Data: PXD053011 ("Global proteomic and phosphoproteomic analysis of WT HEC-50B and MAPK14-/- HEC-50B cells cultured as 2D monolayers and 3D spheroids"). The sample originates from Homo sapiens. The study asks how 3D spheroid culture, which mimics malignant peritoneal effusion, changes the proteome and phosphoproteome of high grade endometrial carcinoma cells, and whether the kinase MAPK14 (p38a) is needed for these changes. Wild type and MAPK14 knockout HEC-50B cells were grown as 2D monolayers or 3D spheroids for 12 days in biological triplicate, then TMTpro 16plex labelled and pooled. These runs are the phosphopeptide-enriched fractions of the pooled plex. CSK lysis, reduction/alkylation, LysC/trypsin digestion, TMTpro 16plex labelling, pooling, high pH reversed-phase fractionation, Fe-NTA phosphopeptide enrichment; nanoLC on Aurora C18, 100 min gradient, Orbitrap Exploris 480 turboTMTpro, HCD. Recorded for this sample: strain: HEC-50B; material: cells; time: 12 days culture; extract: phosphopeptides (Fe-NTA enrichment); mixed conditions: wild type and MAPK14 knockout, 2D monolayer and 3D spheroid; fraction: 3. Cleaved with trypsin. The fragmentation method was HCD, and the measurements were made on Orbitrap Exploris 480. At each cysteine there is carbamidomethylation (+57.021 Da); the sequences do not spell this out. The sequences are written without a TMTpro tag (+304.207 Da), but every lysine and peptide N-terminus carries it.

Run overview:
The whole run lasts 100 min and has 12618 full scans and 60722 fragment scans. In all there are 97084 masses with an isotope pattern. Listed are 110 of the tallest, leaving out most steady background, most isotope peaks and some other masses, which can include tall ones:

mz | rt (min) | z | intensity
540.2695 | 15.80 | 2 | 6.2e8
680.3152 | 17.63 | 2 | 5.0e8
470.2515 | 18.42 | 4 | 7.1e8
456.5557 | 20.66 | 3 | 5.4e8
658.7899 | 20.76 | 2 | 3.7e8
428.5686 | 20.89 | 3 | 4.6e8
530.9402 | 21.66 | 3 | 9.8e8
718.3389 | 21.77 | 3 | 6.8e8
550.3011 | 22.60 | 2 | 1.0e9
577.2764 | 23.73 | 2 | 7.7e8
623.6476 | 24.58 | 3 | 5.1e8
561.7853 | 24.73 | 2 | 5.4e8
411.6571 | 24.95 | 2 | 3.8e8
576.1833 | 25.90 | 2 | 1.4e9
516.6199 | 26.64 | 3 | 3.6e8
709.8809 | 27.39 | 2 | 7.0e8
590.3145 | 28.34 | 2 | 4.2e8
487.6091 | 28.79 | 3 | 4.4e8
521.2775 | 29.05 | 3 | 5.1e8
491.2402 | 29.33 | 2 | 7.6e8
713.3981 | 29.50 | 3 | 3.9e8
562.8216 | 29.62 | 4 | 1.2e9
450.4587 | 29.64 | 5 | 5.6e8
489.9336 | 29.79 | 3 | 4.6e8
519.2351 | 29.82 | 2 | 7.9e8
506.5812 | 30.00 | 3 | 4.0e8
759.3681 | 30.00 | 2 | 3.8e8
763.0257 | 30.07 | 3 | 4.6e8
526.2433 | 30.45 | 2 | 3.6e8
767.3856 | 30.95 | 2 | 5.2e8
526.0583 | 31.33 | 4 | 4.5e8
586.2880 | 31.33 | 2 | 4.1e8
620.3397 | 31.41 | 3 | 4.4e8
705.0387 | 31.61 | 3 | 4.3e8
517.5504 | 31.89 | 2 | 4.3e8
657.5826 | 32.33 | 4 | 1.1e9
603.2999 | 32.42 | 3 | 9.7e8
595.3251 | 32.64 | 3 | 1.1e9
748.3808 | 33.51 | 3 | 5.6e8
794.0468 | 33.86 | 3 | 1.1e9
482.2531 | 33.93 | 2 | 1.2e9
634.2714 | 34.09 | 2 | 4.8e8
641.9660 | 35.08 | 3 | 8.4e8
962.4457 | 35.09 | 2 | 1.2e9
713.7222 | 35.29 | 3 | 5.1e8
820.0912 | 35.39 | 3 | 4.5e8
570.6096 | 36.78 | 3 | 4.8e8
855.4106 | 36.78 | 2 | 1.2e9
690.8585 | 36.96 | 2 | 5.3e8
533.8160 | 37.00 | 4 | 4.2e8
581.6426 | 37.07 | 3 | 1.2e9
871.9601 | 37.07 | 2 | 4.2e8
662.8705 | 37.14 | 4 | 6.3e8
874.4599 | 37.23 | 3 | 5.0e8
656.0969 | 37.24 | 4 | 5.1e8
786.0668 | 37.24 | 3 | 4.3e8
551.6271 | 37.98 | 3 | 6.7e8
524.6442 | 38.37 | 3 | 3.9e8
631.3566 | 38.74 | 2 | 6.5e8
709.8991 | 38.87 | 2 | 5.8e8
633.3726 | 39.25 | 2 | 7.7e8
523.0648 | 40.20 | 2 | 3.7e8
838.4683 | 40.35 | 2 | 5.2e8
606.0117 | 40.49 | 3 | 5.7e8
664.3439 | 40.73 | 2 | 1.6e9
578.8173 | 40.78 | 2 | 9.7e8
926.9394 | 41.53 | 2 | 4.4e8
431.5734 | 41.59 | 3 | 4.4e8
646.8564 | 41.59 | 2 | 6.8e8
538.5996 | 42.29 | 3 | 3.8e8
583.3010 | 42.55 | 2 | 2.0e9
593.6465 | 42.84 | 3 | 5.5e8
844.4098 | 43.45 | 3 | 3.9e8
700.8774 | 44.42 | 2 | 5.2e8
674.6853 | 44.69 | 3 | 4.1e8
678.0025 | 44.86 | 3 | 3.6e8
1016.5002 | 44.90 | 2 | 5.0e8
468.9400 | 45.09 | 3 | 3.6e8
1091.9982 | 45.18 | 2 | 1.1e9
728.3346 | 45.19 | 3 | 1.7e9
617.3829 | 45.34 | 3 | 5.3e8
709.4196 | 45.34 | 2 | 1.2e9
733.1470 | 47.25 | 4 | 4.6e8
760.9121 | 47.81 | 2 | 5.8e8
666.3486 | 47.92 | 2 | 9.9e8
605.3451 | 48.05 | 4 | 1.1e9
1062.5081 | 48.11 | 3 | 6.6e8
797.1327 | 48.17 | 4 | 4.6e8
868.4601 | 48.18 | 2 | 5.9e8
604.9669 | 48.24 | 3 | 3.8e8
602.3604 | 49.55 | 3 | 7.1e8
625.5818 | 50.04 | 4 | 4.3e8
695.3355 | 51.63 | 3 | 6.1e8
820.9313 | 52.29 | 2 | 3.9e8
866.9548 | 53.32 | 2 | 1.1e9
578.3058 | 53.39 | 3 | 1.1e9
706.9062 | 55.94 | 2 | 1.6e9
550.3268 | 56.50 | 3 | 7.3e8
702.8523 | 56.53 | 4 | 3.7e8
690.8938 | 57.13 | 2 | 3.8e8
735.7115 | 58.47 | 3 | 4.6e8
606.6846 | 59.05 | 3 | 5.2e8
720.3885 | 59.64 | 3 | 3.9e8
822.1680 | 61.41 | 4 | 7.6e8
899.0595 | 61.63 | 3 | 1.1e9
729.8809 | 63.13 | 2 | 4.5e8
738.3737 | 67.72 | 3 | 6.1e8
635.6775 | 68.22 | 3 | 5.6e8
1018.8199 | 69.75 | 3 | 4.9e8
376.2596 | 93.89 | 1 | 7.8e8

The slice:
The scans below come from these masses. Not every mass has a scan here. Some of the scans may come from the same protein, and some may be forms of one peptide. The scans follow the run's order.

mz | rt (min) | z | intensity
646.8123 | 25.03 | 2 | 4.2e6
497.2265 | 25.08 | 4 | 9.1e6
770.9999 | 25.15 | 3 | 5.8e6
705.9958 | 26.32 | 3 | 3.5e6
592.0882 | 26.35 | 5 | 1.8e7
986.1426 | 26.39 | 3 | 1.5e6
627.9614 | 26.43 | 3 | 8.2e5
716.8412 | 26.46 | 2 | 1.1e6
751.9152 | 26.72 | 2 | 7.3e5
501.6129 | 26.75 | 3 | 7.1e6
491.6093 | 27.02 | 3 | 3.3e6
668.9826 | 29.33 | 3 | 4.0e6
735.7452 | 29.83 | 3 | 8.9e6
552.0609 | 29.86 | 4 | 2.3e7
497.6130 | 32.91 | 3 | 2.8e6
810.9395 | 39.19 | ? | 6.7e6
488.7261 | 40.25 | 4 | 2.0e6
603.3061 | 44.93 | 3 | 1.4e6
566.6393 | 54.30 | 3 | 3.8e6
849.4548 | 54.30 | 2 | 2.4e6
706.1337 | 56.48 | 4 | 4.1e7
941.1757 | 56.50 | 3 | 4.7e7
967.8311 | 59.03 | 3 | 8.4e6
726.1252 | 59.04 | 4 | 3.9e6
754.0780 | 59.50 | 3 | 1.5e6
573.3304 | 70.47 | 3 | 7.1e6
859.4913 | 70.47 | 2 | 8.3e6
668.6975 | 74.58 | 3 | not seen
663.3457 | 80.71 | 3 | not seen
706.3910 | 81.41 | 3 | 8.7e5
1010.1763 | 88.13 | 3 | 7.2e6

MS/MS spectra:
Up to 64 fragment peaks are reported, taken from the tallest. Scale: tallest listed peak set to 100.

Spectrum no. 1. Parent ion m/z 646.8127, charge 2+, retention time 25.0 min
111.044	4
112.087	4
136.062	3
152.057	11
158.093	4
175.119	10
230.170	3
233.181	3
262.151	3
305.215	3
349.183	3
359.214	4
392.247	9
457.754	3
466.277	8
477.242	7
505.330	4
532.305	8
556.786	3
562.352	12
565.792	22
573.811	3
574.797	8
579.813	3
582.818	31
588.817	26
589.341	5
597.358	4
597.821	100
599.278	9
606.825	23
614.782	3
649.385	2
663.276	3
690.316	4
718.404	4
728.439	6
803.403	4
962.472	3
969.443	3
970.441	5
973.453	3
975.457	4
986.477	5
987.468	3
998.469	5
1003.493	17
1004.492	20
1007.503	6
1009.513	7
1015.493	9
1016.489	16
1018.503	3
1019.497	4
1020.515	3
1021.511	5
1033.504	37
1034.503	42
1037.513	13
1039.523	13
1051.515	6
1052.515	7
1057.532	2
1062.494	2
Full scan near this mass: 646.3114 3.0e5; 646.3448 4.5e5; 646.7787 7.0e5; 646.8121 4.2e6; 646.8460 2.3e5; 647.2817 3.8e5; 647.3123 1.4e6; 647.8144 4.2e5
Sequences that fit:
1) SLGSS(+79.97)QSSR (0.95)
From: Isoform 5 of Calpastatin (CAST, P20810-5)
Peaks accounted for: {"597.82": "p-98^2", "562.35": "b3", "175.12": "y1", "392.25": "b1", "477.24": "y4", "505.33": "b2", "718.40": "b5-98", "690.32": "y7-98", "112.09": "imm R-17", "803.40": "y8-98", "158.09": "y1-17", "262.15": "y2", "349.18": "y3", "305.22": "tag ion", "649.39": "b4"}

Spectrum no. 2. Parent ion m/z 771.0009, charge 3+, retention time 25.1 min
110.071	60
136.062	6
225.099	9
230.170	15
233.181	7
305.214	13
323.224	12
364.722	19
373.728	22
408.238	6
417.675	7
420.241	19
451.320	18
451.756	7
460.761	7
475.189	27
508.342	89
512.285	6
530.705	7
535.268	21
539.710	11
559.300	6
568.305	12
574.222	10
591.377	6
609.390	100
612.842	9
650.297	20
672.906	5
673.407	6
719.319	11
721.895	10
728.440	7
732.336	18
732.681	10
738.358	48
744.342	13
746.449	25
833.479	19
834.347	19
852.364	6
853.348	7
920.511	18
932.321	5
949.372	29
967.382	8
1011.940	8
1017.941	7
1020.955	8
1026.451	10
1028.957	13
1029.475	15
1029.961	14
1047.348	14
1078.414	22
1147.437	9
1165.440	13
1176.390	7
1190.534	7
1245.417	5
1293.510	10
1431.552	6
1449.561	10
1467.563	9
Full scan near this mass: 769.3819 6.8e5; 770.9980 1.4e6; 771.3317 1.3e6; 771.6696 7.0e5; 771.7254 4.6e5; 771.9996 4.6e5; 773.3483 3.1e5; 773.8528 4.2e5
Sequences that fit:
1) DDDS(+79.97)DDESQSSHTGK (0.99)
From: E3 UFM1-protein ligase 1 (UFL1, O94874)
Peaks accounted for: {"609.39": "y3", "508.34": "y2", "110.07": "imm H", "949.37": "b6-98", "746.45": "y4", "1078.41": "b7-98", "373.73": "y4^2", "535.27": "b2", "650.30": "b3", "364.72": "y4-18^2", "420.24": "b1", "833.48": "y5", "834.35": "b5-98", "451.32": "y1", "920.51": "y6", "1047.35": "b6", "305.21": "tag ion", "1165.44": "b8-98", "568.31": "y8^2", "719.32": "b4-98", "1293.51": "b9-98", "1467.56": "b11-98", "225.10": "int. SH", "1176.39": "b7", "451.76": "y6-18^2", "460.76": "y6^2", "853.35": "b13-98^2", "728.44": "y4-18", "591.38": "y3-18", "559.30": "y8-18^2", "408.24": "y5-18^2", "932.32": "b5", "1245.42": "b8-18"}

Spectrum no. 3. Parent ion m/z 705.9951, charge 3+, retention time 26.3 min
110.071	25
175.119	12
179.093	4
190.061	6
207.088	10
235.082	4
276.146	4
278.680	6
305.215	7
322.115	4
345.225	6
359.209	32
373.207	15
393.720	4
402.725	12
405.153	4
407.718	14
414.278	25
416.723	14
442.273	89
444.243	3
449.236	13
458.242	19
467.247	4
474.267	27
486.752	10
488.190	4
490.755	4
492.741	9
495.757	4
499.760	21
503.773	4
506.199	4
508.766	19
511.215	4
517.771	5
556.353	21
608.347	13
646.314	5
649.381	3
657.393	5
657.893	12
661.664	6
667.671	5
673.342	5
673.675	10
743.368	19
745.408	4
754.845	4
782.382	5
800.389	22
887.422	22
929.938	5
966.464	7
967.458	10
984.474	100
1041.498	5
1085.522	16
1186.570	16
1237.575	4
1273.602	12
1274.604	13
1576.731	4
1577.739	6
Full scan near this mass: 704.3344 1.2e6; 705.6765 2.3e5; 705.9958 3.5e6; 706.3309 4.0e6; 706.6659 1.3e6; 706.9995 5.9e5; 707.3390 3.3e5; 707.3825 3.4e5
Sequences that fit:
1) HPS(+79.97)HSTTPSGPGDEVAR (0.99)
From: Arfaptin-2 (ARFIP2, P53365)
Peaks accounted for: {"984.47": "y10", "442.27": "b1", "474.27": "y4", "414.28": "a1", "110.07": "imm H", "887.42": "y9", "800.39": "y8", "743.37": "y7", "1085.52": "y11", "1186.57": "y12", "373.21": "b4-98^2", "416.72": "b5-98^2", "608.35": "b3-98", "1274.60": "y13 isotope", "175.12": "y1", "1273.60": "y13", "673.68": "p-98^3 isotope", "492.74": "y10^2", "305.22": "tag ion", "966.46": "y10-18", "345.23": "y3", "1577.74": "y16-98 isotope", "673.34": "p-98^3", "646.31": "y6", "517.77": "b7-98^2", "782.38": "y8-18", "511.22": "int. PSGPGD", "745.41": "b4-98", "1576.73": "y16-98", "467.25": "b6-98^2"}

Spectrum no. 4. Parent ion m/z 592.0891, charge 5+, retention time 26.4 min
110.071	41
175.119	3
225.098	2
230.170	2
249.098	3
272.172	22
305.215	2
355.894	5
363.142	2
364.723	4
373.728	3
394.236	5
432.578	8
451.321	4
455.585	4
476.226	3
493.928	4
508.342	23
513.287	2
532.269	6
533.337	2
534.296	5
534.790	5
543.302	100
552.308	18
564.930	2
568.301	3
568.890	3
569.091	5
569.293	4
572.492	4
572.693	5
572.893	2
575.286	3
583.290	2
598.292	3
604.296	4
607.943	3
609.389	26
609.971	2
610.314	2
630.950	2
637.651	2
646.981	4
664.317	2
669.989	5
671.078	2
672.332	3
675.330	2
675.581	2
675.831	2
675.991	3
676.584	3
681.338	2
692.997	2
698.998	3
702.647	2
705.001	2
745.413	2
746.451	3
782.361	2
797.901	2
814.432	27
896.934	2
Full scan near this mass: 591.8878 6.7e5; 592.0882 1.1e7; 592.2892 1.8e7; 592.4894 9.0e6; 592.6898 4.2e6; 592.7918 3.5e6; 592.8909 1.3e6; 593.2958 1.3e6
Against scan 2, this peptide measures about 645.43 Da heavier. Recurring here: scan 2's y1, y2, y3, y4, y4^2 and y8^2.
Sequences that fit:
1) GRKDDDS(+79.97)DDESQSSHTGK (0.70)
2) GRKDDDSDDESQS(+79.97)SHTGK (0.10)
3) GRKDDDSDDES(+79.97)QSSHTGK (0.10)
4) GRKDDDSDDESQSS(+79.97)HTGK (0.10)
Same sequence; the site is what is uncertain.
From: E3 UFM1-protein ligase 1 (UFL1, O94874)
Fragments explained for the leading candidate: {"110.07": "imm H", "609.39": "y3", "508.34": "y2", "432.58": "b6^3", "572.69": "p-98^5 isotope", "394.24": "b5^3", "355.89": "b4^3", "572.49": "p-98^5", "451.32": "y1", "364.72": "y4-18^2", "746.45": "y4", "373.73": "y4^2", "607.94": "b10^3", "568.30": "y8^2", "572.89": "p-98^5 2nd isotope", "797.90": "b9-98^2", "564.93": "b9^3", "305.22": "tag ion", "782.36": "y12-98^2", "681.34": "y10-18^2", "533.34": "b4^2"}

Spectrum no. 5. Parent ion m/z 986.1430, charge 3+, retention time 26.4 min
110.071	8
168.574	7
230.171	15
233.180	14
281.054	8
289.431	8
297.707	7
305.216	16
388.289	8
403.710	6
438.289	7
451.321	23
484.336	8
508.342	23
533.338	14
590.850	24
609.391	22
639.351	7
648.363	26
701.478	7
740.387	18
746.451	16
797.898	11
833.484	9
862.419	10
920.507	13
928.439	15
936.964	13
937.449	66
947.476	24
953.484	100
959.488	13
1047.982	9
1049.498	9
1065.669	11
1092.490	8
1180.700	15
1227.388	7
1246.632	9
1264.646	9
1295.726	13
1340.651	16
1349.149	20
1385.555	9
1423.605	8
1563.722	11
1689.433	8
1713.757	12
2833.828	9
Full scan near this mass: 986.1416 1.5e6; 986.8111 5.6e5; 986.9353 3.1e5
Relative to scan 2, this peptide measures about 645.43 Da heavier. Recurring here: scan 2's y1, y2, y3, y4, y5 and y6. Shifted by that mass: scan 2's b1 to 1065.67 (b4 here), b2 to 1180.70 (b5 here), b3 to 1295.73 (b6 here).
Sequences that fit:
1) GRKDDDS(+79.97)DDESQSSHTGK (0.99)
From: E3 UFM1-protein ligase 1 (UFL1, O94874)
Peaks accounted for: {"953.48": "p-98^3", "648.36": "b6^2", "590.85": "b5^2", "508.34": "y2", "451.32": "y1", "609.39": "y3", "740.39": "b8-98^2", "746.45": "y4", "305.22": "tag ion", "1180.70": "b5", "533.34": "b4^2", "1295.73": "b6", "920.51": "y6", "1563.72": "y12-98", "797.90": "b9-98^2", "1065.67": "b4", "862.42": "b10-98^2", "1246.63": "y9-18", "833.48": "y5", "1264.65": "y9", "110.07": "imm H"}

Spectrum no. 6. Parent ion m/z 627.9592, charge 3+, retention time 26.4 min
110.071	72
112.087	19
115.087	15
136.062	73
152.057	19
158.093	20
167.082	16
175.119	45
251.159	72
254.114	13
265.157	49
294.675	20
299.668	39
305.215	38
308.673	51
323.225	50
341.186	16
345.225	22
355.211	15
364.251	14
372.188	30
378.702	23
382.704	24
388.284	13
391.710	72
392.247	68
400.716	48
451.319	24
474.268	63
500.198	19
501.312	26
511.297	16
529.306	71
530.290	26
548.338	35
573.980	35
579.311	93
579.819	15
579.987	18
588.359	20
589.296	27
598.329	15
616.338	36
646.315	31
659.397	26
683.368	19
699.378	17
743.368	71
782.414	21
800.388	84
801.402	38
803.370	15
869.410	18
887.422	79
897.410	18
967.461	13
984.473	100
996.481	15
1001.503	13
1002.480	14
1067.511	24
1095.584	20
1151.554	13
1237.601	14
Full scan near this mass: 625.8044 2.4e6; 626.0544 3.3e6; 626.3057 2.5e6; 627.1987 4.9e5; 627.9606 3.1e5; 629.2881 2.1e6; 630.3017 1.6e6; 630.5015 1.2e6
Compared with scan 3, the neutral mass is about 234.11 Da lighter. The peaks in common include that scan's y1, y3, y4, y6, y7, y8, y9 and y10.
Sequences that fit:
1) SHSTT(+79.97)PSGPGDEVAR (0.95)
From: Arfaptin-2 (ARFIP2, P53365)
Peaks accounted for: {"984.47": "y10", "800.39": "y8", "887.42": "y9", "110.07": "imm H", "529.31": "b2", "743.37": "y7", "392.25": "b1", "474.27": "y4", "308.67": "b3^2", "265.16": "b2^2", "400.72": "b5-98^2", "175.12": "y1", "299.67": "b3-18^2", "305.22": "tag ion", "616.34": "b3", "646.32": "y6", "372.19": "y7^2", "589.30": "y5", "501.31": "a2", "1067.51": "y11-98", "345.23": "y3", "158.09": "y1-17", "112.09": "imm R-17", "869.41": "y9-18", "699.38": "b4-18", "511.30": "b2-18", "598.33": "b3-18", "364.25": "a1"}

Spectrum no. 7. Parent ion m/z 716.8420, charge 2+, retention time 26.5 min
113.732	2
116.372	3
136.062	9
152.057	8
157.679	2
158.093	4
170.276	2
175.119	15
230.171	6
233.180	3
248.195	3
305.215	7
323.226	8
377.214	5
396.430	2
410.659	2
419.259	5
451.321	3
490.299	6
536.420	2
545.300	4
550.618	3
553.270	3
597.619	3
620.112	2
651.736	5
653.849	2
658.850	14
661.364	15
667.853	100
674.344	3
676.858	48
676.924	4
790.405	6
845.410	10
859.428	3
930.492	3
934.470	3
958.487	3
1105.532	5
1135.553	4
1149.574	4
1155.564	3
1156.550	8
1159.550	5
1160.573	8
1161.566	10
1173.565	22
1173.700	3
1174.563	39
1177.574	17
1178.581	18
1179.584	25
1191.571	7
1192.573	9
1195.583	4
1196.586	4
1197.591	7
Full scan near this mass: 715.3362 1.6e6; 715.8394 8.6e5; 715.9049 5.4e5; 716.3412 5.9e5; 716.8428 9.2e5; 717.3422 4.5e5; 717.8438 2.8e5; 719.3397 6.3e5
Sequences that fit:
1) NGS(+79.97)EGNITTR (0.99)
From: Homeobox protein cut-like 1 (CUX1, P39880)
Peaks accounted for: {"667.85": "p-98^2", "175.12": "y1", "661.36": "y6", "845.41": "b6-98", "305.22": "tag ion", "790.41": "y7", "490.30": "y4", "377.21": "y3", "419.26": "b1", "158.09": "y1-17", "545.30": "b3-98", "958.49": "b7-98", "674.34": "b4-98", "859.43": "y8-98"}

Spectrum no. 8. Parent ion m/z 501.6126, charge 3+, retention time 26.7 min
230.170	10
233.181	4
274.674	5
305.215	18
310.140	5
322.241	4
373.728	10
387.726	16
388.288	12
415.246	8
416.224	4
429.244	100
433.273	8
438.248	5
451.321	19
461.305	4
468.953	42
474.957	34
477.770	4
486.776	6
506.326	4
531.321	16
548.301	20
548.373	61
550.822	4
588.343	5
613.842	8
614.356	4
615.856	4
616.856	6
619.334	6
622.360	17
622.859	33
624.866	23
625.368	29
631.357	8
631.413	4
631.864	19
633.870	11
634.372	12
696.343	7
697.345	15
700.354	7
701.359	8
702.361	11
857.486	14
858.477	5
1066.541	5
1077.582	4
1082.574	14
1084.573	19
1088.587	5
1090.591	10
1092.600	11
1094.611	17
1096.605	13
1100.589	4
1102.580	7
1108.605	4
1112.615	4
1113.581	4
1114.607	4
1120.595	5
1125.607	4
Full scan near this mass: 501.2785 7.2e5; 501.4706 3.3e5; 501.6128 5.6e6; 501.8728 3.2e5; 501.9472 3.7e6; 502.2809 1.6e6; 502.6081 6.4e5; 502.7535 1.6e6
Sequences that fit:
1) SRPET(+79.97)PK (0.98)
From: Nipped-B-like protein (NIPBL, Q6KC79)
Peaks accounted for: {"429.24": "b5-98^2", "548.37": "y2", "468.95": "p-98^3", "451.32": "y1", "305.22": "tag ion", "387.73": "b4^2", "531.32": "b2-17", "857.49": "b5-98", "274.67": "b2^2", "477.77": "b6-98^2", "631.41": "y3-98"}

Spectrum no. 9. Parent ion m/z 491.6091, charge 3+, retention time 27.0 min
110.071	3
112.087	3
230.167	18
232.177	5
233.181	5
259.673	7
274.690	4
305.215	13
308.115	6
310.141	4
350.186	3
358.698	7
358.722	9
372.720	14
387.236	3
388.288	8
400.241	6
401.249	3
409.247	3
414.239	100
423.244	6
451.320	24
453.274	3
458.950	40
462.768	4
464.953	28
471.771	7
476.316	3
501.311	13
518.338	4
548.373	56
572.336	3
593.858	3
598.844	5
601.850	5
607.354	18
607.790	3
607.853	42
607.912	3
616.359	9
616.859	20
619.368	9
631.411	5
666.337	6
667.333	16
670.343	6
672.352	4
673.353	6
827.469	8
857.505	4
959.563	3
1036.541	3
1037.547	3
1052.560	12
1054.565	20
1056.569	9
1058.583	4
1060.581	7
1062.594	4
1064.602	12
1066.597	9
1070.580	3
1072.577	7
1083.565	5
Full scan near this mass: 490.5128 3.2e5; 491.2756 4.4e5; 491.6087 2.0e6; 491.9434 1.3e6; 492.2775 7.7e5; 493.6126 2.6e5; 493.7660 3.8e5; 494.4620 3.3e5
Sequences that fit:
1) GRPET(+79.97)PK (0.95)
From: Nipped-B-like protein (NIPBL, Q6KC79)
Peaks accounted for: {"414.24": "b5-98^2", "548.37": "y2", "458.95": "p-98^3", "451.32": "y1", "372.72": "b4^2", "305.22": "tag ion", "501.31": "b2-17", "827.47": "b5-98", "259.67": "b2^2", "631.41": "y3-98", "518.34": "b2", "274.69": "y2^2", "857.51": "y5-98", "462.77": "b6-98^2", "112.09": "imm R-17"}

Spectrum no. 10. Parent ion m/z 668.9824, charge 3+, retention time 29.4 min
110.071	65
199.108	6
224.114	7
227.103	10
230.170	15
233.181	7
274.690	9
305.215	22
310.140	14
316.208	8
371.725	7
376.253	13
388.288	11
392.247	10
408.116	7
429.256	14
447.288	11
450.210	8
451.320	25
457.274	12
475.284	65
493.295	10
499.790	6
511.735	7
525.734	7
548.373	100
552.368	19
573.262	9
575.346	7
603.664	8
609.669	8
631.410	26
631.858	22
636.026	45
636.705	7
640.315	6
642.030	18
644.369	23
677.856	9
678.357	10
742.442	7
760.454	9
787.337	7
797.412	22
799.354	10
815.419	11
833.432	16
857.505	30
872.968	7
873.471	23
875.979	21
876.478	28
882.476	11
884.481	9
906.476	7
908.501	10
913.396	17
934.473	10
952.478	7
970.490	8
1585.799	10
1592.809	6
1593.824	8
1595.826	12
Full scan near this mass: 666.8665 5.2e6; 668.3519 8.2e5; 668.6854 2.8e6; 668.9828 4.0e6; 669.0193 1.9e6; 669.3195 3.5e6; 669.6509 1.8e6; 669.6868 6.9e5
Sequences that fit:
1) ST(+79.97)PENHPET(+79.97)PK (0.99)
From: Nipped-B-like protein (NIPBL, Q6KC79)
Peaks accounted for: {"548.37": "y2", "110.07": "imm H", "475.28": "b2-98", "857.51": "y5-98", "631.41": "y3-98", "451.32": "y1", "305.22": "tag ion", "913.40": "b5", "429.26": "y5-98^2", "815.42": "b5-98", "392.25": "b1", "227.10": "int. PE", "799.35": "b4", "274.69": "y2^2", "760.45": "y4-98", "573.26": "b2", "316.21": "y3-98^2", "952.48": "b6-98", "408.12": "int. T(+79.97)PE", "525.73": "b6^2", "199.11": "int. PE-28"}

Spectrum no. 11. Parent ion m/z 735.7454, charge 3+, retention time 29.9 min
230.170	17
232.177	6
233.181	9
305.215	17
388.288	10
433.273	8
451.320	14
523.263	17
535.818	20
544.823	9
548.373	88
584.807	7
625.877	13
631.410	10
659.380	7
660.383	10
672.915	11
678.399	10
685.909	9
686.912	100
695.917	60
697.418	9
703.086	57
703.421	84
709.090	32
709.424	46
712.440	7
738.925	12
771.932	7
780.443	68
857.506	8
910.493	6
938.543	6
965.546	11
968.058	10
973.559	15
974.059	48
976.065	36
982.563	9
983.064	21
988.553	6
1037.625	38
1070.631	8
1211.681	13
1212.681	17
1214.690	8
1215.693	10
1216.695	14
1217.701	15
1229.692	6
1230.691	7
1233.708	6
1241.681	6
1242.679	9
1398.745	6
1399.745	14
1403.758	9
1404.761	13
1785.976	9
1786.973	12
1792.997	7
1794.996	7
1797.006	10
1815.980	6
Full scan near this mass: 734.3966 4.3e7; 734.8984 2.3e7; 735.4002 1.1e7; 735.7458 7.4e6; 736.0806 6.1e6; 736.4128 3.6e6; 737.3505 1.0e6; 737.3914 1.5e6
Compared with scan 9, this peptide measures about 732.41 Da heavier. Shared peaks include scan 9's y1 and y2. Shifted by that mass, divided by the ion's charge: that scan's b2^2 to 625.88 (b6^2 here), b4^2 to 738.93 (b8^2 here).
Sequences that fit:
1) QKGDGRPET(+79.97)PK (0.99)
From: Nipped-B-like protein (NIPBL, Q6KC79)
Peaks accounted for: {"548.37": "y2", "703.42": "p-98^3 isotope", "780.44": "b9-98^2", "703.09": "p-98^3", "1037.63": "b4", "535.82": "y7-98^2", "305.22": "tag ion", "451.32": "y1", "625.88": "b6^2", "738.93": "b8^2", "631.41": "y3-98", "1242.68": "y9-98", "433.27": "b1", "857.51": "y5-98", "1070.63": "y7-98", "584.81": "y7^2"}

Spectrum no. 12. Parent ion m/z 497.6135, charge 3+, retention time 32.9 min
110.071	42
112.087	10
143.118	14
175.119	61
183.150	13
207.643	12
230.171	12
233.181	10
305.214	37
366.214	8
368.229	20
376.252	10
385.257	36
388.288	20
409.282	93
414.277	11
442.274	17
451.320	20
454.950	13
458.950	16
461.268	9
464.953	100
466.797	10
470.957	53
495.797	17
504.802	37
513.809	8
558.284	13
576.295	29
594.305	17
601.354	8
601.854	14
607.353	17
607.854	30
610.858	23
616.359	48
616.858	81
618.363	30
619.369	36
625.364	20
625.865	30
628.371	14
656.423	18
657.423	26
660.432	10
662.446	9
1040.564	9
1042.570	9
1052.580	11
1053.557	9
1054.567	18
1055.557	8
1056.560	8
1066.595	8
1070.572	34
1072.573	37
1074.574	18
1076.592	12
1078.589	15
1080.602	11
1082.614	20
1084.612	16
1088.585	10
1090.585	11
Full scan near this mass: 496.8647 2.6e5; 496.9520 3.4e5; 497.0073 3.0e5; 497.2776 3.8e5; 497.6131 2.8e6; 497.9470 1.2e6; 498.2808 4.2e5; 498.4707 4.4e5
Sequences that fit:
1) S(+79.97)SDKPIR (0.65)
2) SS(+79.97)DKPIR (0.35)
Same sequence; the site is what is uncertain.
From: Endophilin-A2 (SH3GL1, Q99961)
Fragments explained for the leading candidate: {"464.95": "p-98^3", "409.28": "y4^2", "175.12": "y1", "504.80": "b4-98^2", "305.21": "tag ion", "385.26": "y3", "576.30": "b3-98", "368.23": "y3-17", "112.09": "imm R-17", "466.80": "y5^2", "461.27": "b2-98"}

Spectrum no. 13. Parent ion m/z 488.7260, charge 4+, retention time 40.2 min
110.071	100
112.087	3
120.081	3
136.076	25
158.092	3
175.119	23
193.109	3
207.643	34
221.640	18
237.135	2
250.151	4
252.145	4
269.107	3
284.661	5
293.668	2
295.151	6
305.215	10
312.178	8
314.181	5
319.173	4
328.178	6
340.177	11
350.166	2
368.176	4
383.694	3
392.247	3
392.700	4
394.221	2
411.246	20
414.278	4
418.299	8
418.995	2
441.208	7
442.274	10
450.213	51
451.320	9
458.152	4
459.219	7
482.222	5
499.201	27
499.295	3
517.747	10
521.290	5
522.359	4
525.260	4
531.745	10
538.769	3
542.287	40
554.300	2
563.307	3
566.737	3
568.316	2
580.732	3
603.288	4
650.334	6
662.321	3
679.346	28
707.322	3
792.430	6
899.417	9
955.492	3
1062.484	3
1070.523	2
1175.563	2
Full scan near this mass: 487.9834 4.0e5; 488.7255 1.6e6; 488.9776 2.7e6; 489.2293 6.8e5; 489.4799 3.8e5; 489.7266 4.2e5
Sequences that fit:
1) HGS(+79.97)SEDYLHMVHR (0.70)
2) HGSS(+79.97)EDYLHMVHR (0.30)
Same sequence; the site is what is uncertain.
From: Nipped-B-like protein (NIPBL, Q6KC79)
Fragments explained for the leading candidate: {"110.07": "imm H", "450.21": "b6-98^2", "542.29": "y4", "679.35": "y5", "499.20": "b6^2", "136.08": "imm Y", "175.12": "y1", "411.25": "y3", "221.64": "b1^2", "340.18": "y5^2", "531.75": "b7-98^2", "442.27": "b1", "305.22": "tag ion", "899.42": "b6-98", "312.18": "y2", "328.18": "b4-98^2", "295.15": "y2-17", "792.43": "y6", "284.66": "b3-98^2", "250.15": "b2^2", "319.17": "y7^3", "368.18": "int. HMV", "392.70": "b5-98^2", "414.28": "a1", "525.26": "y4-17", "580.73": "b7^2", "112.09": "imm R-17", "662.32": "y5-17", "269.11": "int. HM", "499.30": "b2", "955.49": "y7", "1062.48": "b7-98", "158.09": "y1-17", "237.14": "int. VH", "1070.52": "y8", "568.32": "b3-98", "1175.56": "b8-98", "394.22": "y3-17"}

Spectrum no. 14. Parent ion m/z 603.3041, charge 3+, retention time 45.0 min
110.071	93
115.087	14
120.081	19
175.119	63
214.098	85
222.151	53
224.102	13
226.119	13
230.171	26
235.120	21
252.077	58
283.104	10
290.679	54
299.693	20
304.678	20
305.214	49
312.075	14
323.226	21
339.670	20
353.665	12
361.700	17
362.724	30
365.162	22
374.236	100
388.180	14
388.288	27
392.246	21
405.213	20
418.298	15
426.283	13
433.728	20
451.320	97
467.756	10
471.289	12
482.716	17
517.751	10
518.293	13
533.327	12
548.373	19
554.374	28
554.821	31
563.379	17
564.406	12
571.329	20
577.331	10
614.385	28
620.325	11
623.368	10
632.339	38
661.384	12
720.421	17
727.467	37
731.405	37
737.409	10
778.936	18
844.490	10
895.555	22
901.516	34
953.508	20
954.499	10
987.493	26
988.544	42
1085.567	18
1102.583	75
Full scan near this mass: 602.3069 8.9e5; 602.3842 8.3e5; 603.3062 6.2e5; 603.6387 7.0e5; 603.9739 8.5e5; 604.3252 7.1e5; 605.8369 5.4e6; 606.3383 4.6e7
Sequences that fit:
1) S(+79.97)PHNSGLVNLTER (0.99)
From: Zinc finger protein 462 (ZNF462, Q96JM2)
Peaks accounted for: {"110.07": "imm H", "1102.58": "y10", "175.12": "y1", "305.21": "tag ion", "988.54": "y9", "632.34": "y5", "731.41": "y6", "901.52": "y8", "304.68": "b3-98^2", "405.21": "y3", "433.73": "b6-98^2", "1085.57": "y10-17", "482.72": "b6^2", "361.70": "b4-98^2", "388.18": "y3-17", "518.29": "y4", "471.29": "b2-98", "353.67": "b3^2", "620.33": "y11^2", "844.49": "y7"}

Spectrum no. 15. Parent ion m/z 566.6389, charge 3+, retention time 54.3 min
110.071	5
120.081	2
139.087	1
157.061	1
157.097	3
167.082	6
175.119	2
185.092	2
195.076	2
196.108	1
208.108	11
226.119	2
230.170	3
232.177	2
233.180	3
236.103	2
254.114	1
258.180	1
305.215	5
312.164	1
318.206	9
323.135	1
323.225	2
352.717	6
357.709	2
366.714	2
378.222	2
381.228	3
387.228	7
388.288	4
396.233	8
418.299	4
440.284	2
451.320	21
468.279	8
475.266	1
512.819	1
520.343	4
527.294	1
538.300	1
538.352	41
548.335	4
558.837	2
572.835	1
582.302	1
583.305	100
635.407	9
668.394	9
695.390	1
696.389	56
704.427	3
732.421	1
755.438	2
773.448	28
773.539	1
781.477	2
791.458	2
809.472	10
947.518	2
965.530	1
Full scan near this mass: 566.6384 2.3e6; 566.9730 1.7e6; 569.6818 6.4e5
Sequences that fit:
1) YDIISS(+79.97)PSK (0.95)
From: Nipped-B-like protein (NIPBL, Q6KC79)
Peaks accounted for: {"583.31": "b2", "696.39": "b3", "538.35": "y2", "451.32": "y1", "809.47": "b4", "318.21": "y3^2", "635.41": "y3", "668.39": "a3", "468.28": "b1", "396.23": "y5-98^2", "167.08": "int. PS-18", "352.72": "y4-98^2", "305.22": "tag ion", "520.34": "y2-18", "704.43": "y4-98", "157.10": "int. PS-28", "185.09": "int. PS", "781.48": "a4", "440.28": "a1", "791.46": "b4-18", "965.53": "b6-98"}

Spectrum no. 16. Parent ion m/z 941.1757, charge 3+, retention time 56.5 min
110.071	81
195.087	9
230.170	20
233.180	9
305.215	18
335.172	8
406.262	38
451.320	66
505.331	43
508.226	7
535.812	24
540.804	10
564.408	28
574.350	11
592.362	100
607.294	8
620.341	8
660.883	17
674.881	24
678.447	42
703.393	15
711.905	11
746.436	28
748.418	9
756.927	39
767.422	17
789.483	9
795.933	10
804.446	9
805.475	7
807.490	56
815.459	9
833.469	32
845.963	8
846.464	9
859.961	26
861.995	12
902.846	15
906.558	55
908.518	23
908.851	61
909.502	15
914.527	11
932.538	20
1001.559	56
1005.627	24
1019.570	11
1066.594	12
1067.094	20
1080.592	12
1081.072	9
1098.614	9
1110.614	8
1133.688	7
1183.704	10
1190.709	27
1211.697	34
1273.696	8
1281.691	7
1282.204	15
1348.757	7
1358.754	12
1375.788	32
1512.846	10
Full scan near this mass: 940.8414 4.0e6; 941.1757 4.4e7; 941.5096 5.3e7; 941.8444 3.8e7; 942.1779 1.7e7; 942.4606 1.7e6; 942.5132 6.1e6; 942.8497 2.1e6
Sequences that fit:
1) TVSPGSVS(+79.97)PIHGQGQVVENLK (0.99)
From: Intersectin-2 (ITSN2, Q9NZM3)
Peaks accounted for: {"592.36": "b3", "110.07": "imm H", "451.32": "y1", "908.85": "p-98^3 isotope", "1001.56": "b8-98", "807.49": "y4", "906.56": "y5", "505.33": "b2", "678.45": "y3", "756.93": "y11^2", "406.26": "b1", "1211.70": "b10-98", "1375.79": "y10", "833.47": "b6", "564.41": "y2", "746.44": "b5", "1190.71": "y8", "859.96": "b15-98^2", "674.88": "b11-98^2", "1005.63": "y6", "908.52": "p-98^3", "932.54": "b7", "1067.09": "y18-98^2 isotope", "305.22": "tag ion", "767.42": "b13-98^2", "703.39": "b12-98^2", "909.50": "b16-98^2", "1066.59": "y18-98^2", "862.00": "y13^2", "1358.75": "y10-17", "914.53": "b7-18", "574.35": "b3-18", "1512.85": "y11", "795.93": "b14-98^2", "789.48": "y4-18", "195.09": "int. HG", "748.42": "y11-17^2", "815.46": "b6-18", "1098.61": "b9-98", "1348.76": "b11-98", "1133.69": "y7", "805.48": "a6"}

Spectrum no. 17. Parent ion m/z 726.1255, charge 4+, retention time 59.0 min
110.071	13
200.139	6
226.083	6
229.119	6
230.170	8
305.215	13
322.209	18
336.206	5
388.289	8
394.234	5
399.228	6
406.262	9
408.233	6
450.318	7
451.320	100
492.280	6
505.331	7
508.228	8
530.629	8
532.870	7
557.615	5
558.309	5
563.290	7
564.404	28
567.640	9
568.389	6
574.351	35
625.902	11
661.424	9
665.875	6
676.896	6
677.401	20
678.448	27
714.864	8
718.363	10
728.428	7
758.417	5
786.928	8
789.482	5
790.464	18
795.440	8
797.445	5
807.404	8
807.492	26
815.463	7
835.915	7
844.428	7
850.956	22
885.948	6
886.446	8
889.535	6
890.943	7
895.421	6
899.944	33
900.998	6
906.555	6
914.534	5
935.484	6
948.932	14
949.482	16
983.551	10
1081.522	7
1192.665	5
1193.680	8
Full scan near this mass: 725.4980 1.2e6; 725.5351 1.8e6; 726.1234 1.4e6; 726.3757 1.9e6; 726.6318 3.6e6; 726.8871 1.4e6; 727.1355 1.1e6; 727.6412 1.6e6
Against scan 16, this peptide measures about 79.97 Da heavier. Recurring here: scan 16's b1, b2, y1, y2, y3, y4 and y5.
Sequences that fit:
1) TVS(+79.97)PGSVS(+79.97)PIHGQGQVVENLK (0.99)
From: Intersectin-2 (ITSN2, Q9NZM3)
Peaks accounted for: {"451.32": "y1", "574.35": "b3-98", "899.94": "b15-98^2", "564.40": "y2", "678.45": "y3", "807.49": "y4", "790.46": "y4-17", "949.48": "b16-98^2", "948.93": "b15^2", "110.07": "imm H", "305.22": "tag ion", "661.42": "y3-17", "406.26": "b1", "807.40": "b13-98^2", "714.86": "b11-98^2", "815.46": "b6-98", "835.92": "b14-98^2", "1081.52": "b8-98", "728.43": "b5-98", "505.33": "b2", "906.56": "y5", "895.42": "b6-18", "229.12": "int. VE", "889.54": "y5-17", "914.53": "b7-98", "789.48": "y4-18"}

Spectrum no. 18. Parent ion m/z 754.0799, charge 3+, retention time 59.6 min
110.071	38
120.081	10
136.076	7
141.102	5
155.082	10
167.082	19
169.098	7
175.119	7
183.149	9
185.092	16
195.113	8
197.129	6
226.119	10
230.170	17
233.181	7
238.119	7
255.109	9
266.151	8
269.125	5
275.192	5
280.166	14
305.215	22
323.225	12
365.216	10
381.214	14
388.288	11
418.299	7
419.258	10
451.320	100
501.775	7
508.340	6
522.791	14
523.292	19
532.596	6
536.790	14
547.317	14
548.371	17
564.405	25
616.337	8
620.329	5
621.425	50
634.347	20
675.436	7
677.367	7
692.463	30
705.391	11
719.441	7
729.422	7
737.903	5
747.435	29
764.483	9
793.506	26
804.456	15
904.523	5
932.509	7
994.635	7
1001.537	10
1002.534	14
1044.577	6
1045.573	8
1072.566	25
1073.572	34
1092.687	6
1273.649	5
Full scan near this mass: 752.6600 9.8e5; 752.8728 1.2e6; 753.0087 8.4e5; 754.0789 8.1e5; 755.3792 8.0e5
Sequences that fit:
1) NQSLGQS(+79.97)APSLTAGLK (0.95)
2) NQSLGQSAPS(+79.97)LTAGLK (0.05)
Same sequence; the site is what is uncertain.
From: Microtubule-associated serine/threonine-protein kinase 2 (MAST2, Q6P0Q8)
Fragments explained for the leading candidate: {"451.32": "y1", "621.43": "y3", "692.46": "y4", "747.44": "b4", "793.51": "y5", "564.41": "y2", "1072.57": "b8-98", "305.22": "tag ion", "634.35": "b3", "167.08": "int. PS-18", "185.09": "int. PS", "804.46": "b5", "547.32": "b2", "419.26": "b1", "1001.54": "b7-98", "616.34": "b3-18", "932.51": "b6", "729.42": "b4-18", "719.44": "a4", "675.44": "y4-17", "169.10": "int. AP", "904.52": "a6", "141.10": "int. AP-28"}

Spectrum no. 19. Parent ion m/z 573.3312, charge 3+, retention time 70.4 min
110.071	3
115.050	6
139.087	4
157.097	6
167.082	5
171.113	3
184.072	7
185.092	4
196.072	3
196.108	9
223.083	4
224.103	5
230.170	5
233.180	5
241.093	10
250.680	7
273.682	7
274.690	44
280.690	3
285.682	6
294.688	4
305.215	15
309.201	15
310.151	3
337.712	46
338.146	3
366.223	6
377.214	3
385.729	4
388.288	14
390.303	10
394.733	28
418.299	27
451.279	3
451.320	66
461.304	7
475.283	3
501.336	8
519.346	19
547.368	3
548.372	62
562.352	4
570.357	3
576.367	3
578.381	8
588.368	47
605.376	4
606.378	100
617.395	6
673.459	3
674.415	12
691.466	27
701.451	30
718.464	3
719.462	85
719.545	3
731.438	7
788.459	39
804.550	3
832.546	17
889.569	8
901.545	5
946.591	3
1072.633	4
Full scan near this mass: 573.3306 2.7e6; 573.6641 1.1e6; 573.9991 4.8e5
Sequences that fit:
1) ITSLLGGGS(+79.97)PK (0.99)
From: Nipped-B-like protein (NIPBL, Q6KC79)
Peaks accounted for: {"606.38": "b3", "719.46": "b4", "451.32": "y1", "548.37": "y2", "588.37": "b3-18", "337.71": "y4-98^2", "274.69": "y2^2", "788.46": "y6-98", "701.45": "b4-18", "394.73": "y6-98^2", "418.30": "b1", "691.47": "a4", "519.35": "b2", "832.55": "b5", "309.20": "y3-98^2", "305.22": "tag ion", "674.42": "y4-98", "390.30": "a1", "889.57": "b6", "501.34": "b2-18", "578.38": "a3", "731.44": "y5-98", "366.22": "y5-98^2", "617.40": "y3-98", "115.05": "int. GG", "901.55": "y7-98", "1072.63": "b9-98", "451.28": "y7-98^2", "946.59": "b7", "171.11": "int. LG", "804.55": "a5"}

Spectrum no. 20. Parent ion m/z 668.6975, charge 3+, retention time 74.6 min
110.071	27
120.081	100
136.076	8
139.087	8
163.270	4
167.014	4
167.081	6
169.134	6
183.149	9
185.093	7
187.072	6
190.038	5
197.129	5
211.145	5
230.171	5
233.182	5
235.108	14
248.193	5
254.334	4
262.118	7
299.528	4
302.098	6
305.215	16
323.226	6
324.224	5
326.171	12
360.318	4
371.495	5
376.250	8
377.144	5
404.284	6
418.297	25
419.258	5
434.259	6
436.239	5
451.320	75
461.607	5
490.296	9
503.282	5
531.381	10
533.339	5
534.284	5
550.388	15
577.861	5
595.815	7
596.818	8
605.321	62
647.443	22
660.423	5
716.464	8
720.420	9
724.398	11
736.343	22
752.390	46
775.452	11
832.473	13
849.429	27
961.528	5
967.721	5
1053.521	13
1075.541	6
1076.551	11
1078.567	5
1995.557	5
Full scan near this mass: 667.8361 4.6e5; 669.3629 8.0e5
Sequences that fit:
1) ANDFPLDLS(+79.97)PVK (0.99)
From: Zinc finger protein 462 (ZNF462, Q96JM2)
Peaks accounted for: {"120.08": "imm F", "451.32": "y1", "605.32": "b3", "752.39": "b4", "647.44": "y3", "305.22": "tag ion", "550.39": "y2", "326.17": "int. PLD", "724.40": "a4", "183.15": "int. PL-28", "490.30": "b2", "376.25": "b1", "716.46": "y4-98", "169.13": "int. PV-28", "197.13": "int. PV", "211.15": "int. PL", "324.22": "y3^2", "577.86": "y8-98^2", "377.14": "int. NDF"}

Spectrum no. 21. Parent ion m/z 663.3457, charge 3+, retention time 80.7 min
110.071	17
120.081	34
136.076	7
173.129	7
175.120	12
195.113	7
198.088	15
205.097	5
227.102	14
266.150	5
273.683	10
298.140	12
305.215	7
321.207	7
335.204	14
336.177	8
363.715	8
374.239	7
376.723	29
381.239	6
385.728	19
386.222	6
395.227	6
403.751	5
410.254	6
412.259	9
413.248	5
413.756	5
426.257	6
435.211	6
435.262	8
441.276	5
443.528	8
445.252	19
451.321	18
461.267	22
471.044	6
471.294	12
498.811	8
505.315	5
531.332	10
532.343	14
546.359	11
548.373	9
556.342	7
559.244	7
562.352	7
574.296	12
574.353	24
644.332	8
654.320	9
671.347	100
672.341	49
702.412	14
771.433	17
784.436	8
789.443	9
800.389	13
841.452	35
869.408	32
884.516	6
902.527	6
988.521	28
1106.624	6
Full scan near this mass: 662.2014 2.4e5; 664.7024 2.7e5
Sequences that fit:
1) S(+79.97)SLQSLFGLPEAAGAR (0.85)
2) SS(+79.97)LQSLFGLPEAAGAR (0.15)
Same sequence; the site is what is uncertain.
From: Homeobox protein cut-like 1 (CUX1, P39880)
Fragments explained for the leading candidate: {"671.35": "y7", "841.45": "y9", "120.08": "imm F", "869.41": "b5-18", "988.52": "y10", "574.35": "b3-98", "461.27": "b2-98", "445.25": "y5", "702.41": "b4-98", "227.10": "int. PE", "800.39": "b4", "298.14": "int. PEA", "175.12": "y1", "574.30": "y6", "654.32": "b3-18", "789.44": "b5-98", "784.44": "y8", "644.33": "a3", "336.18": "y7^2", "305.22": "tag ion", "559.24": "b2", "902.53": "b6-98", "1106.62": "b8-98", "205.10": "int. FG"}

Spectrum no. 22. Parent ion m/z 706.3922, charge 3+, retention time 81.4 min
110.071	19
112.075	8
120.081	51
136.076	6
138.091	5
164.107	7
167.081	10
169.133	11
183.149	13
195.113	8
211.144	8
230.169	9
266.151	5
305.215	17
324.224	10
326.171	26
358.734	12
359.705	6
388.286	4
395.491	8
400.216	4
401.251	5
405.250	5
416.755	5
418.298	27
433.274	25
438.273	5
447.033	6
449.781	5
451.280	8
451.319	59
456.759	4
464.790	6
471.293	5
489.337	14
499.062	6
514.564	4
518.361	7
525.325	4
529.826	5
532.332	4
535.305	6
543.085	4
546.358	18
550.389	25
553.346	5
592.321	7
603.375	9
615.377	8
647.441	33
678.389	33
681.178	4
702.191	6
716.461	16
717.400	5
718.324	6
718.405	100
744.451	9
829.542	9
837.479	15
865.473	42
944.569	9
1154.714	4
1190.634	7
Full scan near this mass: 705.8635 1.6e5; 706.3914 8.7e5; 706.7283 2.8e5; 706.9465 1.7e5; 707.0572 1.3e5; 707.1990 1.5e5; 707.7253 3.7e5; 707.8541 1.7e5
Relative to scan 20, the neutral mass is about 113.08 Da heavier. Recurring here: scan 20's y1, y2, y3 and y3^2. Shifted by that mass: scan 20's b1 to 489.34 (b2 here), b2 to 603.38 (b3 here), b3 to 718.41 (b4 here), b4 to 865.47 (b5 here).
Sequences that fit:
1) LANDFPLDLS(+79.97)PVK (0.99)
From: Zinc finger protein 462 (ZNF462, Q96JM2)
Peaks accounted for: {"718.41": "b4", "451.32": "y1", "120.08": "imm F", "865.47": "b5", "647.44": "y3", "418.30": "b1", "326.17": "int. PLD", "550.39": "y2", "305.22": "tag ion", "716.46": "y4-98", "837.48": "a5", "489.34": "b2", "183.15": "int. PL-28", "358.73": "y4-98^2", "324.22": "y3^2", "603.38": "b3", "829.54": "y5-98", "944.57": "y6-98", "211.14": "int. PL", "1190.63": "b8", "1154.71": "y8-98"}

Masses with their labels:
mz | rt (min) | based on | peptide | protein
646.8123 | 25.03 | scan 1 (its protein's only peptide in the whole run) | SLGSS(+79.97)QSSR | CAST (rests on one peptide)
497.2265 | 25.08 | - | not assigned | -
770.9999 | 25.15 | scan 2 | DDDS(+79.97)DDESQSSHTGK | UFL1
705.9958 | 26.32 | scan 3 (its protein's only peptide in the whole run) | HPS(+79.97)HSTTPSGPGDEVAR | ARFIP2 (rests on one peptide)
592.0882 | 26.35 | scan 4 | GRKDDDS(+79.97)DDESQSSHTGK (site uncertain) | UFL1
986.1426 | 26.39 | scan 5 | GRKDDDS(+79.97)DDESQSSHTGK | UFL1
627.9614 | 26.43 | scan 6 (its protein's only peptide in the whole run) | SHSTT(+79.97)PSGPGDEVAR | ARFIP2 (rests on one peptide)
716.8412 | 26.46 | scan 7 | NGS(+79.97)EGNITTR | CUX1
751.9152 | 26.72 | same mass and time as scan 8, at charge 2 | SRPET(+79.97)PK | NIPBL
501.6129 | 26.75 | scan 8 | SRPET(+79.97)PK | NIPBL
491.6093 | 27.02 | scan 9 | GRPET(+79.97)PK | NIPBL
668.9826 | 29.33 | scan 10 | ST(+79.97)PENHPET(+79.97)PK | NIPBL
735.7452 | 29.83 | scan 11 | QKGDGRPET(+79.97)PK | NIPBL
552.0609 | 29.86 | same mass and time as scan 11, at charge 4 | QKGDGRPET(+79.97)PK | NIPBL
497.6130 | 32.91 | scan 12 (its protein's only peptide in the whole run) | S(+79.97)SDKPIR (site uncertain) | SH3GL1 (rests on one peptide)
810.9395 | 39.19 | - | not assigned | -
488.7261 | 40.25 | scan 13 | HGS(+79.97)SEDYLHMVHR (site uncertain) | NIPBL
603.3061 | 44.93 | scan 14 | S(+79.97)PHNSGLVNLTER | ZNF462
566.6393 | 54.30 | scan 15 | YDIISS(+79.97)PSK | NIPBL
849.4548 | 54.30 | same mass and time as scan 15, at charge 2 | YDIISS(+79.97)PSK | NIPBL
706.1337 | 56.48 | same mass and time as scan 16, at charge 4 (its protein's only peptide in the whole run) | TVSPGSVS(+79.97)PIHGQGQVVENLK | ITSN2 (rests on one peptide)
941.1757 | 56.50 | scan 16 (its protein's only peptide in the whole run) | TVSPGSVS(+79.97)PIHGQGQVVENLK | ITSN2 (rests on one peptide)
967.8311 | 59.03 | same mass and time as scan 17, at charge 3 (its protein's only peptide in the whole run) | TVS(+79.97)PGSVS(+79.97)PIHGQGQVVENLK | ITSN2 (rests on one peptide)
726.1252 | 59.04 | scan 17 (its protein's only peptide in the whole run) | TVS(+79.97)PGSVS(+79.97)PIHGQGQVVENLK | ITSN2 (rests on one peptide)
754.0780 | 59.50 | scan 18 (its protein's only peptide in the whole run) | NQSLGQS(+79.97)APSLTAGLK (site uncertain) | MAST2 (rests on one peptide)
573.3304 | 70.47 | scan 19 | ITSLLGGGS(+79.97)PK | NIPBL
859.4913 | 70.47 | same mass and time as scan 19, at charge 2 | ITSLLGGGS(+79.97)PK | NIPBL
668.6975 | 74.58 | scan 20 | ANDFPLDLS(+79.97)PVK | ZNF462
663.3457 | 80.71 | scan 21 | S(+79.97)SLQSLFGLPEAAGAR (site uncertain) | CUX1
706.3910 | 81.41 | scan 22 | LANDFPLDLS(+79.97)PVK | ZNF462
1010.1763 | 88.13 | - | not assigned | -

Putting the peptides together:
- Scans 2, 4 and 5: 2 peptides of E3 UFM1-protein ligase 1 (UFL1, O94874). These scans cover residues 452-469 of its 794 residues.
- Scans 3 and 6: 2 peptides of Arfaptin-2 (ARFIP2, P53365). These scans cover residues 70-86 of its 341 residues.
- Scans 7 and 21: 2 peptides of Homeobox protein cut-like 1 (CUX1, P39880). These scans cover residues 650-659 and 1454-1469 of its 1505 residues.
- Scans 8, 9, 10, 11, 13, 15 and 19: 7 peptides of Nipped-B-like protein (NIPBL, Q6KC79). These scans cover residues 241-253, 345-353, 591-601, 698-704, 727-737 and 2650-2660 of its 2804 residues.
- Scans 14, 20 and 22: 3 peptides of Zinc finger protein 462 (ZNF462, Q96JM2). These scans cover residues 350-362 and 679-691 of its 2506 residues.